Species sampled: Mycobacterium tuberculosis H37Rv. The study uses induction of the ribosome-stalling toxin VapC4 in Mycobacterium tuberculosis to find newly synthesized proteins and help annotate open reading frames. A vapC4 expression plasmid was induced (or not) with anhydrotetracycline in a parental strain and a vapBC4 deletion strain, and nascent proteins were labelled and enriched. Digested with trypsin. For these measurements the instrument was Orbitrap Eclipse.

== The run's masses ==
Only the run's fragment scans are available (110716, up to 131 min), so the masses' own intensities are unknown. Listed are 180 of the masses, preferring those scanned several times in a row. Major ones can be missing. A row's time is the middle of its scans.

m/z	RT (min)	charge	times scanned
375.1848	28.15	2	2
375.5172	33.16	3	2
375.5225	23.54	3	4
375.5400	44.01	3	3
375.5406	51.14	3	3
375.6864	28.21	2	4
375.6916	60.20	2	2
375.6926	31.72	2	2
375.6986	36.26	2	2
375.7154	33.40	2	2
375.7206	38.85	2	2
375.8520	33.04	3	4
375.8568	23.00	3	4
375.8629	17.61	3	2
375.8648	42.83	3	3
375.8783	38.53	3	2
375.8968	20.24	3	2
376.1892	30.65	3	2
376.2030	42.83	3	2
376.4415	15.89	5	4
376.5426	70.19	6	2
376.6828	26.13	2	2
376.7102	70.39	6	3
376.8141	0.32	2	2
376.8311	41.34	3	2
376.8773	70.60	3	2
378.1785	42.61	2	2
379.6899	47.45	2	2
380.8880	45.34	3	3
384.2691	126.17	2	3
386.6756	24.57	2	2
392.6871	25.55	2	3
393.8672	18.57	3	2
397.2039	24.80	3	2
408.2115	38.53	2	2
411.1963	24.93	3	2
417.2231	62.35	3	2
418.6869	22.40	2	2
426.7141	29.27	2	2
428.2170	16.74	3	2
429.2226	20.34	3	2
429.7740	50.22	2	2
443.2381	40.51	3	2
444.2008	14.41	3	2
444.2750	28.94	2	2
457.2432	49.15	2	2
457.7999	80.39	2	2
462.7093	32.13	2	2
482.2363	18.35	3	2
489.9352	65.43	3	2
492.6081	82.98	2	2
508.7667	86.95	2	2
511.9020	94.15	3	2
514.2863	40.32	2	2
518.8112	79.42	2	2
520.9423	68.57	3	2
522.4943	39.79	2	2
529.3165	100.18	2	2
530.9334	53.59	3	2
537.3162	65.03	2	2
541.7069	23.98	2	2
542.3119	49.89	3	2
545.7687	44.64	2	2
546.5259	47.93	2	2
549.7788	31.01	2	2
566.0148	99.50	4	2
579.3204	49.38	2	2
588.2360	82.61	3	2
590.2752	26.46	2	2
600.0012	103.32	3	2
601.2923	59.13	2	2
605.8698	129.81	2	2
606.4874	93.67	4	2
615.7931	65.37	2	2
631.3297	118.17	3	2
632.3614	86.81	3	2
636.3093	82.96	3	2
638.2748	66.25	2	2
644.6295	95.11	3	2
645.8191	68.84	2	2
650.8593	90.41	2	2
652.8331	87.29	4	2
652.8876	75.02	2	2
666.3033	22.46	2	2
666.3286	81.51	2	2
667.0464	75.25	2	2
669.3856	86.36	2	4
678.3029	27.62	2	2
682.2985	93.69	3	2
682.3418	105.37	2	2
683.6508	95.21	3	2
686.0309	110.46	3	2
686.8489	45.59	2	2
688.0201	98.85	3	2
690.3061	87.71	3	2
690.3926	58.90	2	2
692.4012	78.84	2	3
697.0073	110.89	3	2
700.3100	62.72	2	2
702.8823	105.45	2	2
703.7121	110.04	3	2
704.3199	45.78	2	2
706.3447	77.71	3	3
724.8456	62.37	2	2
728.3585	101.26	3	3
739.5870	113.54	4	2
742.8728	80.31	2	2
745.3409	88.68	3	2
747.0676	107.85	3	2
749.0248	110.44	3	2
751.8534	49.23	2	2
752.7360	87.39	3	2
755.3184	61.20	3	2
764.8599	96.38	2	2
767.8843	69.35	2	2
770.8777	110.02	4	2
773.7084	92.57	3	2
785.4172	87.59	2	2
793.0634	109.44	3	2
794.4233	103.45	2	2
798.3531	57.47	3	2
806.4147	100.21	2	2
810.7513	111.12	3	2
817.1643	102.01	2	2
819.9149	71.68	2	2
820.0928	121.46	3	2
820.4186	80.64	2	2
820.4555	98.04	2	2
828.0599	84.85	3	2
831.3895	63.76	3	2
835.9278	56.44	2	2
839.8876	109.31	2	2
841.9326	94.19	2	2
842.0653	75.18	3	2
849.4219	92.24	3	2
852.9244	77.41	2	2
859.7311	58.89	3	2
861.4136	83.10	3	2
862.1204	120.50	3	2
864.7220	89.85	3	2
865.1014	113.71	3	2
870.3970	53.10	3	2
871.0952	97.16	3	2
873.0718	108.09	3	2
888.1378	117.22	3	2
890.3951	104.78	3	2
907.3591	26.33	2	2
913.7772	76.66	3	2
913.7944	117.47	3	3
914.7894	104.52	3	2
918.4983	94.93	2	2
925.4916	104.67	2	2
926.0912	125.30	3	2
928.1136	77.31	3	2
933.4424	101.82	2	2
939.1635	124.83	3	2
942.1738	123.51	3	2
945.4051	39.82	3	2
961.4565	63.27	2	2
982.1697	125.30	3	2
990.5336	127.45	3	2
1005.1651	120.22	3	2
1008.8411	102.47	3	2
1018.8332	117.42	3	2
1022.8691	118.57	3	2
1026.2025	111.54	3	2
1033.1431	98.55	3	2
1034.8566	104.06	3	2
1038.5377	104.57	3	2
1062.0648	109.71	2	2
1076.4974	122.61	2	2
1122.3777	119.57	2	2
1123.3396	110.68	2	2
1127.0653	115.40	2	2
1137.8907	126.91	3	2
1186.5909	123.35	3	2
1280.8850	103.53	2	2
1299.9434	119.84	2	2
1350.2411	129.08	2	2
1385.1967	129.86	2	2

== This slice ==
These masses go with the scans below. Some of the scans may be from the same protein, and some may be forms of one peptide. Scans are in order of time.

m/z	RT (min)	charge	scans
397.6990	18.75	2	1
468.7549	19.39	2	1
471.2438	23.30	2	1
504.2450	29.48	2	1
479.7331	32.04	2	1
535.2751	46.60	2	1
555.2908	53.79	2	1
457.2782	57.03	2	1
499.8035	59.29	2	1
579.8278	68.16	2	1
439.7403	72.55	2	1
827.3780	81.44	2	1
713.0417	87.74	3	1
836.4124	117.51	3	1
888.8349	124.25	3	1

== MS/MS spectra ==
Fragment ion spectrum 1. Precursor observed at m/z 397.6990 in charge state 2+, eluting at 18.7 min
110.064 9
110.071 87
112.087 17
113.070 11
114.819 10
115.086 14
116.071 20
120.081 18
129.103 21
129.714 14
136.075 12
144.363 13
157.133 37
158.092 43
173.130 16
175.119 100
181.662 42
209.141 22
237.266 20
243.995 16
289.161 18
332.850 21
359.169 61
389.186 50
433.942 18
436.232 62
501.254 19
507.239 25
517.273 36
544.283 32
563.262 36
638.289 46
Candidate: RSDFGGR, probability 98%
Source protein: Probable reductase (Rv1869c, P95146)
Matched peaks: 175.119: y1 | 436.232: y4 | 359.169: b3 | 389.186: p-NH3^2 | 638.289: y6 | 158.092: y1-NH3 | 563.262: b5 | 289.161: y3 | 120.081: imm F | 112.087: imm R-NH3

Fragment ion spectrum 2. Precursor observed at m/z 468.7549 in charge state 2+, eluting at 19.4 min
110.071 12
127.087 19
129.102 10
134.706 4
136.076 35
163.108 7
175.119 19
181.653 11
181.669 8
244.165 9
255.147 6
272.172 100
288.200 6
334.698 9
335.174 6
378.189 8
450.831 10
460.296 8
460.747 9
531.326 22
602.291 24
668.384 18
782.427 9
Candidate: GPNHAVVSR, probability 95%
Source protein: Serotransferrin (TF, Q29443, Bos taurus), a common contaminant
Matched peaks: 531.326: y5 | 127.087: a2 | 175.119: y1 | 668.384: y6 | 110.071: imm H | 782.427: y7 | 334.698: y6^2

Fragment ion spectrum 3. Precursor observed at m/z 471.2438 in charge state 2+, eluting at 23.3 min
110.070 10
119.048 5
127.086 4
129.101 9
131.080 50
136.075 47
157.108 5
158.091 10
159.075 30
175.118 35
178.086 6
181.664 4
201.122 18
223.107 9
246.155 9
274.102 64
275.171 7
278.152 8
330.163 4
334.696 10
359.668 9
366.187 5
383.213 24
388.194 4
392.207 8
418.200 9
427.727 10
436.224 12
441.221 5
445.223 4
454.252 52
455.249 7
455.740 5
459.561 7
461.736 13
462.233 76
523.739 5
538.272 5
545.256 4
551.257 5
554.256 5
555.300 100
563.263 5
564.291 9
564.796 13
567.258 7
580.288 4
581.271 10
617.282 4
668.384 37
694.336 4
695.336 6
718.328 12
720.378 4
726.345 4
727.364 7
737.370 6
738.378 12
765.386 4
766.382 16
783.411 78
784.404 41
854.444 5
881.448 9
Candidate: SADLTAHAR, probability 99%
Source protein: HTH-type transcriptional regulatory protein RaaS (raaS, O86312)
Matched peaks: 555.300: y5 | 783.411: y7 | 462.233: p-H2O^2 | 274.102: b3 | 454.252: y4 | 131.080: a2 | 668.384: y6 | 175.118: y1 | 159.075: b2 | 383.213: y3 | 766.382: y7-NH3 | 110.070: imm H | 158.091: y1-NH3 | 334.696: y6^2 | 427.727: y8^2 | 246.155: y2 | 392.207: y7^2 | 278.152: y5^2 | 157.108: y1-H2O | 538.272: y5-NH3 | 854.444: y8 | 366.187: y3-NH3 | 765.386: y7-H2O | 330.163: internal-DLT

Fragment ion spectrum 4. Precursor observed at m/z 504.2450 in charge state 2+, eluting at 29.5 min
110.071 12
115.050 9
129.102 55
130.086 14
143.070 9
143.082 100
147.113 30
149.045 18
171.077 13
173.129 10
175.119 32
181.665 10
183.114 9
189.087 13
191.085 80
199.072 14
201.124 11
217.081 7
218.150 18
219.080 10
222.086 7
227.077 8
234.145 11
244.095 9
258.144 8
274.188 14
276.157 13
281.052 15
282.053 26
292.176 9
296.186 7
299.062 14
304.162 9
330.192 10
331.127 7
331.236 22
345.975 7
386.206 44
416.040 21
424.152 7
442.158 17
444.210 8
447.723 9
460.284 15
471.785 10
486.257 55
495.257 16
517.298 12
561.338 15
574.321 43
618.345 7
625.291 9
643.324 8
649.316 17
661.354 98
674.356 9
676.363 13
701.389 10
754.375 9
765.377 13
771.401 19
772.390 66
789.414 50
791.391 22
Candidate: SMQSGGELAK, probability 99%
Source protein: HTH-type transcriptional regulatory protein RaaS (raaS, O86312)
Matched peaks: 661.354: y7 | 191.085: a2 | 772.390: y8-NH3 | 129.102: y1-H2O | 789.414: y8 | 386.206: y8-H2O^2 | 574.321: y6 | 147.113: y1 | 331.236: y3 | 771.401: y8-H2O | 218.150: y2 | 460.284: y4 | 130.086: y1-NH3 | 517.298: y5 | 201.124: y2-NH3 | 219.080: b2 | 115.050: internal-GG | 244.095: internal-GGE | 331.127: internal-SGGE

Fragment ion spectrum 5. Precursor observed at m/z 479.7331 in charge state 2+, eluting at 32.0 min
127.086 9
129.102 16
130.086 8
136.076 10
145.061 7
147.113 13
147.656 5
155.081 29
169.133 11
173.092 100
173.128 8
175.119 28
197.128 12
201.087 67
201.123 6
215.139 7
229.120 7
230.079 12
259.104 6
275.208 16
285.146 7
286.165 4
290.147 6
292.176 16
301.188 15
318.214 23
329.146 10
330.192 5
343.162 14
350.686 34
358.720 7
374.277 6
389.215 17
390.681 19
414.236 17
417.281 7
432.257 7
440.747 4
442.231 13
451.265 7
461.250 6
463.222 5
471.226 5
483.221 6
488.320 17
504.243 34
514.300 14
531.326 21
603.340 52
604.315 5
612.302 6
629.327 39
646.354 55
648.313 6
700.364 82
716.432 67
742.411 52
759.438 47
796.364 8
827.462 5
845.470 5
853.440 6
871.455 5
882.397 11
Candidate: SGNPVDVDR, probability 99%
Source protein: Probable reductase (Rv1869c, P95146)
Matched peaks: 700.364: y6 | 350.686: y6^2 | 504.243: y4 | 175.119: y1 | 389.215: y3 | 145.061: b2 | 259.104: b3 | 290.147: y2

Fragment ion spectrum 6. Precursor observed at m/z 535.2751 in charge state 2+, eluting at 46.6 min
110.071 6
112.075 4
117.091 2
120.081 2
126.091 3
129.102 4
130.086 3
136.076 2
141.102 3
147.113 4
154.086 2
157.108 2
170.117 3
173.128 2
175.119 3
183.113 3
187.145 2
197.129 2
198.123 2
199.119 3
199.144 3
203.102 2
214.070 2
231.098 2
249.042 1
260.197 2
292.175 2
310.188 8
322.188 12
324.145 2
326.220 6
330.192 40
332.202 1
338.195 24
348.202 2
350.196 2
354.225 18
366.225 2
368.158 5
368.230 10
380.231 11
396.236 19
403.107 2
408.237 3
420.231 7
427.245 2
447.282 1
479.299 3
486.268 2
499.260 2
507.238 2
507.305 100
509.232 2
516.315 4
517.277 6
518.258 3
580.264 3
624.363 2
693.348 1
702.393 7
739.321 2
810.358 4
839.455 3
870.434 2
Candidate: TEHWANALK, probability 90%
Source protein: Probable reductase (Rv1869c, P95146)
Matched peaks: 420.231: y7^2 | 702.393: y6 | 110.071: imm H | 368.158: b3 | 129.102: y1-H2O | 147.113: y1 | 516.315: y5 | 810.358: b7 | 130.086: y1-NH3 | 839.455: y7 | 203.102: a2 | 231.098: b2 | 260.197: y2 | 739.321: b6

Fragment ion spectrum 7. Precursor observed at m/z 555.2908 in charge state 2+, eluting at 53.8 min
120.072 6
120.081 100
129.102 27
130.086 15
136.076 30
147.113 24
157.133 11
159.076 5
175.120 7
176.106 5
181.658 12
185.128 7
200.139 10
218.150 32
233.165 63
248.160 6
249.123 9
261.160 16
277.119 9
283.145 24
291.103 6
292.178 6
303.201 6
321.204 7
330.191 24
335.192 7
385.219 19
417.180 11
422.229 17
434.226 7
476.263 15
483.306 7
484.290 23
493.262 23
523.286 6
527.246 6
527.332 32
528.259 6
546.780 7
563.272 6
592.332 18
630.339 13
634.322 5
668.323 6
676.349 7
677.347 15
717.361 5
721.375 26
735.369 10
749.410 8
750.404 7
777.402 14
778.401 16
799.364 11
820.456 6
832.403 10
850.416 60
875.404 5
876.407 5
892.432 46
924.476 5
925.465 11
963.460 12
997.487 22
Candidate: RFTAPGFDAK, probability 99%
Source protein: Probable conserved membrane protein (Rv0361, O06311)
Matched peaks: 120.081: imm F | 892.432: b8 | 218.150: y2 | 129.102: y1-H2O | 147.113: y1 | 130.086: y1-NH3 | 476.263: b4 | 777.402: b7 | 630.339: b6 | 963.460: b9 | 417.180: internal-PGFD | 200.139: y2-H2O | 749.410: a7 | 546.780: p-NH3^2 | 634.322: y6 | 876.407: b8-NH3 M+1 | 875.404: b8-NH3
Apparently also in the isolation window: LFEEVASSTK/2 at m/z 555.79, with 248.160: y2 | 261.160: b2 | 335.192: y3 | 493.262: y5 | 592.332: y6 | 721.375: y7 | 850.416: y8 | 997.487: y9

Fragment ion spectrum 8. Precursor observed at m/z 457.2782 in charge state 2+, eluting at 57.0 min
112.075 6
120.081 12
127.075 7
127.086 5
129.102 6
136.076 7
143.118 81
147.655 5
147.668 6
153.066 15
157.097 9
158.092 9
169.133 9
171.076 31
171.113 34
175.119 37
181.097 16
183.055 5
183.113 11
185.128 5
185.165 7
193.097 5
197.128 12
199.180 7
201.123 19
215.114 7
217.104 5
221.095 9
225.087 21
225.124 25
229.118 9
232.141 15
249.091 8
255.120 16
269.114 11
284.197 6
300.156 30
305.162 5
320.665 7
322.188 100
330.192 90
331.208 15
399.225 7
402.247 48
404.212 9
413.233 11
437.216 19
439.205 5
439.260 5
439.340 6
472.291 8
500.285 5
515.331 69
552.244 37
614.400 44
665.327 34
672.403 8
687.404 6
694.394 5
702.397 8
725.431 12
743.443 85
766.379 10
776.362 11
Candidate: AVEVIAVGR, probability 99%
Source protein: Uncharacterized NTE family protein Rv1063c (Rv1063c, P9WIY9)
Matched peaks: 743.443: y7 | 143.118: a2 | 515.331: y5 | 402.247: y4 | 614.400: y6 | 175.119: y1 | 171.113: b2 | 300.156: b3 | 201.123: internal-VE-CO | 331.208: y3 | 232.141: y2 | 725.431: y7-H2O | 229.118: internal-VE | 158.092: y1-NH3 | 157.097: internal-VG | 215.114: y2-NH3 | 399.225: b4 | 129.102: internal-VG-CO | 284.197: internal-VIA | 185.128: internal-IA

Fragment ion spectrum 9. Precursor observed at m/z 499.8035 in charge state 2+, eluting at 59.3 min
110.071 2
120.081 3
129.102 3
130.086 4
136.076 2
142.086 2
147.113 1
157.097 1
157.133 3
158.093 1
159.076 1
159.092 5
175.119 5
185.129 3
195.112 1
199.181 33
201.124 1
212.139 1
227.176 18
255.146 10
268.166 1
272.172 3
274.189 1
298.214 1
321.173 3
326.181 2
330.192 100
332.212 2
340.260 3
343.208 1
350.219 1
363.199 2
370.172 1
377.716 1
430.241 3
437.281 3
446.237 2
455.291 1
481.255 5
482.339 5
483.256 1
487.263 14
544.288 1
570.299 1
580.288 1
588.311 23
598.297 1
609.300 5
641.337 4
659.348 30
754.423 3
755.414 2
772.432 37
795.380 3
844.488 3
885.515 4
Candidate: LLLATGSAPR, probability 99%
Source protein: Probable reductase (Rv1869c, P95146)
Matched peaks: 772.432: y8 | 199.181: a2 | 659.348: y7 | 588.311: y6 | 227.176: b2 | 487.263: y5 | 255.146: y2-NH3 | 175.119: y1 | 885.515: y9 | 641.337: y7-H2O | 272.172: y2 | 157.133: internal-LA-CO | 754.423: y8-H2O | 430.241: y4 | 321.173: y7-H2O^2 | 340.260: b3 | 185.129: internal-LA | 326.181: y3-NH3 | 158.093: y1-NH3 | 343.208: y3 | 570.299: y6-H2O | 298.214: internal-LLA | 159.076: internal-TG | 377.716: y8-H2O^2

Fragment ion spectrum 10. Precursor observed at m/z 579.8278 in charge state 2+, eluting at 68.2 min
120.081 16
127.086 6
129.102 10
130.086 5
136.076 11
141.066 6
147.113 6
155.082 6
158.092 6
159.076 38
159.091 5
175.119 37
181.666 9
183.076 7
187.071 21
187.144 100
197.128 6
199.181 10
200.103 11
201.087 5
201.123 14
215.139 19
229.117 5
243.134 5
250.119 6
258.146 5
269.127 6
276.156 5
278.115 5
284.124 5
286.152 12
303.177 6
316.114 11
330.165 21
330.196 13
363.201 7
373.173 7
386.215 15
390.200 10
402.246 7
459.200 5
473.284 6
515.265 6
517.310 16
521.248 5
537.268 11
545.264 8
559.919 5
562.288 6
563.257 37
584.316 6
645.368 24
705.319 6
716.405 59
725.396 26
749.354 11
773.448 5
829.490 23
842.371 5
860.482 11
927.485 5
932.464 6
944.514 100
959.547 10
Candidate: TIDIAQSALAR, probability 99%
Source protein: Uncharacterized NTE family protein Rv1063c (Rv1063c, P9WIY9)
Matched peaks: 944.514: y9 | 187.144: a2 | 716.405: y7 | 159.076: internal-SA | 175.119: y1 | 645.368: y6 | 829.490: y8 | 330.165: b3 | 215.139: b2 | 517.310: y5 | 201.123: internal-ID-CO | 200.103: internal-AQ | 197.128: b2-H2O | 141.066: internal-SA-H2O | 158.092: y1-NH3 | 927.485: y9-NH3 | 229.117: internal-ID

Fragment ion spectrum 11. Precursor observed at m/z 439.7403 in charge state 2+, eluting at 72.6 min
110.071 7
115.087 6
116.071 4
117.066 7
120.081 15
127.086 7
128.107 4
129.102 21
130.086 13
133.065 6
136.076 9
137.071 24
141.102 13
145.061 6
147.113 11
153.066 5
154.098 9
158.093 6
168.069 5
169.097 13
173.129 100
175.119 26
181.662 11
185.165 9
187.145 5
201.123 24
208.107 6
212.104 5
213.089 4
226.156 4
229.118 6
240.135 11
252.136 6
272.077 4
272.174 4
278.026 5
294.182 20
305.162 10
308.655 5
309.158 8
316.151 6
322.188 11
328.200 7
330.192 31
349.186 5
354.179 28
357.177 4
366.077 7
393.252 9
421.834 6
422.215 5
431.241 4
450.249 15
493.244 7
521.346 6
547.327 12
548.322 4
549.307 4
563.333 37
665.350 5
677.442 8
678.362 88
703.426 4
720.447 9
Candidate: SLDLQFR, probability 99%
Source protein: Probable conserved membrane protein (Rv0361, O06311)
Matched peaks: 173.129: a2 | 678.362: y5 | 563.333: y4 | 175.119: y1 | 201.123: b2 | 450.249: y3 | 120.081: imm F | 322.188: y2 | 305.162: y2-NH3 | 229.118: internal-LD | 316.151: b3 | 158.093: y1-NH3 | 357.177: internal-DLQ

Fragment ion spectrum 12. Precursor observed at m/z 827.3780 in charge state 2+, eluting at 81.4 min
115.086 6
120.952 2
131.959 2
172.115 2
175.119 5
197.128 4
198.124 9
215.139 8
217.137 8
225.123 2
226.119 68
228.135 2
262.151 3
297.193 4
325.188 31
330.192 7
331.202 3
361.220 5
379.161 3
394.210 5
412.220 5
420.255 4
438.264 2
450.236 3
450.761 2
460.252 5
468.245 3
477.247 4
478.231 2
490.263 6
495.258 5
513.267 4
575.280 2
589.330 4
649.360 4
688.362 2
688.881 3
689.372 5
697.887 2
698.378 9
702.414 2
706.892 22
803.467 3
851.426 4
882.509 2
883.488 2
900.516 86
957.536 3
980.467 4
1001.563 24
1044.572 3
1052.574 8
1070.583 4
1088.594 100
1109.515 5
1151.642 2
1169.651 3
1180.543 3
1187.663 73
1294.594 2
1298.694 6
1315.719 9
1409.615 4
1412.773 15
Candidate: MIDNAEEYLDEGVR, probability 90%
Source protein: HTH-type transcriptional regulatory protein RaaS (raaS, O86312)
Matched peaks: 217.137: a2 | 1109.515: y9 | 175.119: y1 | 460.252: y4 | 980.467: y8 | 851.426: y7 | 1409.615: y12 | 1180.543: y10 | 575.280: y5 | 688.362: y6 | 1294.594: y11

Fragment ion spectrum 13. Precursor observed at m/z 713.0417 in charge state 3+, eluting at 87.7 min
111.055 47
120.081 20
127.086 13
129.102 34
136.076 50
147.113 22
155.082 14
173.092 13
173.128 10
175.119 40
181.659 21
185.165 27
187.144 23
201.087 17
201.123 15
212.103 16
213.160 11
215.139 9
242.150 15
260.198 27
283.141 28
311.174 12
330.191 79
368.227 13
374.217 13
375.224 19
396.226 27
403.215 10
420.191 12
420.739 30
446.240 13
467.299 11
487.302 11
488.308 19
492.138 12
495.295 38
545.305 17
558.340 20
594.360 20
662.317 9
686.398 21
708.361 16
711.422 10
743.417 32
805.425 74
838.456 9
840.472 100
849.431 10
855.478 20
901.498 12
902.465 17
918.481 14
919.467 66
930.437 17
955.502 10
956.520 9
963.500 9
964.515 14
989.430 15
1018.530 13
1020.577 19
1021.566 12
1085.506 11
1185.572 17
Candidate: IVPGGALVVC[+57.0215]TDDPGGAALAQR, probability 90%
Source protein: UDP-N-acetylmuramate--L-alanine ligase (murC, P9WJL7)
Matched peaks: 840.472: y9 | 175.119: y1 | 495.295: b6 | 743.417: y8 | 420.739: y9^2 | 283.141: internal-PGGA | 396.226: internal-PGGAL | 185.165: a2 | 686.398: y7 | 558.340: y5 | 212.103: internal-PGG | 242.150: internal-GAL | 374.217: y3 | 492.138: internal-C[+57.0215]TDD | 311.174: internal-VPGG | 487.302: y4 | 213.160: b2 | 467.299: a6 | 955.502: y10

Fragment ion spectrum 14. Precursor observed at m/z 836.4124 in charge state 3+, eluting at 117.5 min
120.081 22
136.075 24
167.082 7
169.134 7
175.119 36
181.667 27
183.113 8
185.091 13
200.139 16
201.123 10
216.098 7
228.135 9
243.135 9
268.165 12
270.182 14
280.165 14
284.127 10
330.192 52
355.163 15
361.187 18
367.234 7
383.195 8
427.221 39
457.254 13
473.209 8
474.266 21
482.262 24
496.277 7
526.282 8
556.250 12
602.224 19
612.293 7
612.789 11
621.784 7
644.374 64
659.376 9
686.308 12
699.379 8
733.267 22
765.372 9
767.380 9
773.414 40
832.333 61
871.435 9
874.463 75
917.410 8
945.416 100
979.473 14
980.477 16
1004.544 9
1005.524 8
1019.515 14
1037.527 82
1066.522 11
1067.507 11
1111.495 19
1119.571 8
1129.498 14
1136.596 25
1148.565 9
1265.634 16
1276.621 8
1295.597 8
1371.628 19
Candidate: DYAHDMVLPSLEVYTEGLLADR, probability 99%
Source protein: HTH-type transcriptional regulatory protein RaaS (raaS, O86312)
Matched peaks: 945.416: b8 | 1037.527: y9 | 874.463: y8 | 644.374: y6 | 832.333: b7 | 773.414: y7 | 427.221: internal-PSLE | 175.119: y1 | 1136.596: y10 | 136.075: imm Y | 733.267: b6 | 474.266: y4 | 1371.628: b12 | 602.224: b5 | 1111.495: b10-H2O | 361.187: y3 | 1265.634: y11 | 1019.515: y9-H2O | 1129.498: b10 | 185.091: internal-PS | 556.250: b10-H2O^2 | 686.308: b12^2 | 612.789: b11-H2O^2 | 201.123: internal-SL | 243.135: internal-LE | 1119.571: y10-NH3 | 183.113: internal-SL-H2O | 473.209: b8^2 | 167.082: internal-PS-H2O

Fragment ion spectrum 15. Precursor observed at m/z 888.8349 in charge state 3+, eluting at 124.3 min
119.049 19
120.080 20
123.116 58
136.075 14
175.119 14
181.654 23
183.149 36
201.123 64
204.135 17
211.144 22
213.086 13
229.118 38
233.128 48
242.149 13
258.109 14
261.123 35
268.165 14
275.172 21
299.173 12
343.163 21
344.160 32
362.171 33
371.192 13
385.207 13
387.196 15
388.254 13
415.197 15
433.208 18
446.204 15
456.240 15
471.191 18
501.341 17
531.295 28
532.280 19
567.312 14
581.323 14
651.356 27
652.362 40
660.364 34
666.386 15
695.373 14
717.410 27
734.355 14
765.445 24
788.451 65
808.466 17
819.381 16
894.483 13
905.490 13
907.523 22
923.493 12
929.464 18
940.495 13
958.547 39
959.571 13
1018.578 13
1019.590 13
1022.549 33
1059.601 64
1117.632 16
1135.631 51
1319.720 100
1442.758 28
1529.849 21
Candidate: DIVGPVAIEQLPIPYTAVATDLLAGK, probability 99%
Source protein: Uncharacterized NTE family protein Rv1063c (Rv1063c, P9WIY9)
Matched peaks: 1319.720: y13 | 788.451: y8 | 1059.601: y11 | 201.123: a2 | 1135.631: b11 | 233.128: internal-PY-CO | 652.362: b7 | 958.547: y10 | 229.118: b2 | 183.149: internal-LP-CO | 261.123: internal-PY | 660.364: y13^2 | 1022.549: b10 | 362.171: internal-PYT | 344.160: internal-PYT-H2O | 717.410: y7 | 651.356: y13-H2O^2 | 765.445: b8 | 211.144: internal-LP | 1529.849: y15 | 275.172: y3 | 433.208: internal-PYTA | 204.135: y2 | 501.341: y5 | 1117.632: b11-H2O | 268.165: internal-PVA | 258.109: internal-EQ | 581.323: b6 | 136.075: imm Y | 894.483: b9 | 371.192: internal-IEQ | 388.254: y4 | 385.207: b4 | 242.149: internal-QL

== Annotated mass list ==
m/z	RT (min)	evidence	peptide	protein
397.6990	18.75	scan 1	RSDFGGR	Probable reductase (P95146)
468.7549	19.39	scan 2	GPNHAVVSR	TF of Bos taurus, a contaminant
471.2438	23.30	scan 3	SADLTAHAR	raaS
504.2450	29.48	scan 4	SMQSGGELAK	raaS
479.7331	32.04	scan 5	SGNPVDVDR	Probable reductase (P95146)
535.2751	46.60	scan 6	TEHWANALK	Probable reductase (P95146)
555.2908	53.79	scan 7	RFTAPGFDAK	Probable conserved membrane protein (O06311)
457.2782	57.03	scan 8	AVEVIAVGR	Rv1063c
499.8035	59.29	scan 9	LLLATGSAPR	Probable reductase (P95146)
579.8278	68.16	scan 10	TIDIAQSALAR	Rv1063c
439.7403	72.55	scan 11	SLDLQFR	Probable conserved membrane protein (O06311)
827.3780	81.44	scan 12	MIDNAEEYLDEGVR	raaS
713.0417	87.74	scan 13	IVPGGALVVC[+57.0215]TDDPGGAALAQR	murC
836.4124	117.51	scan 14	DYAHDMVLPSLEVYTEGLLADR	raaS
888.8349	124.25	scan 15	DIVGPVAIEQLPIPYTAVATDLLAGK	Rv1063c

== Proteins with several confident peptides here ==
- Scans 1, 5, 6 and 9: 4 peptides of Probable reductase (Rv1869c, P95146). These scans cover residues 25-31, 106-115, 295-303 and 389-397 of its 411 residues.
- Scans 3, 4, 12 and 14: 4 peptides of HTH-type transcriptional regulatory protein RaaS (raaS, O86312). These scans cover residues 3-11, 101-110, 116-129 and 173-194 of its 212 residues.
- Scans 7 and 11: 2 peptides of Probable conserved membrane protein (Rv0361, O06311). These scans cover residues 67-76 and 257-263 of its 275 residues.
- Scans 8, 10 and 15: 3 peptides of Uncharacterized NTE family protein Rv1063c (Rv1063c, P9WIY9). These scans cover residues 106-131, 291-301 and 328-336 of its 360 residues.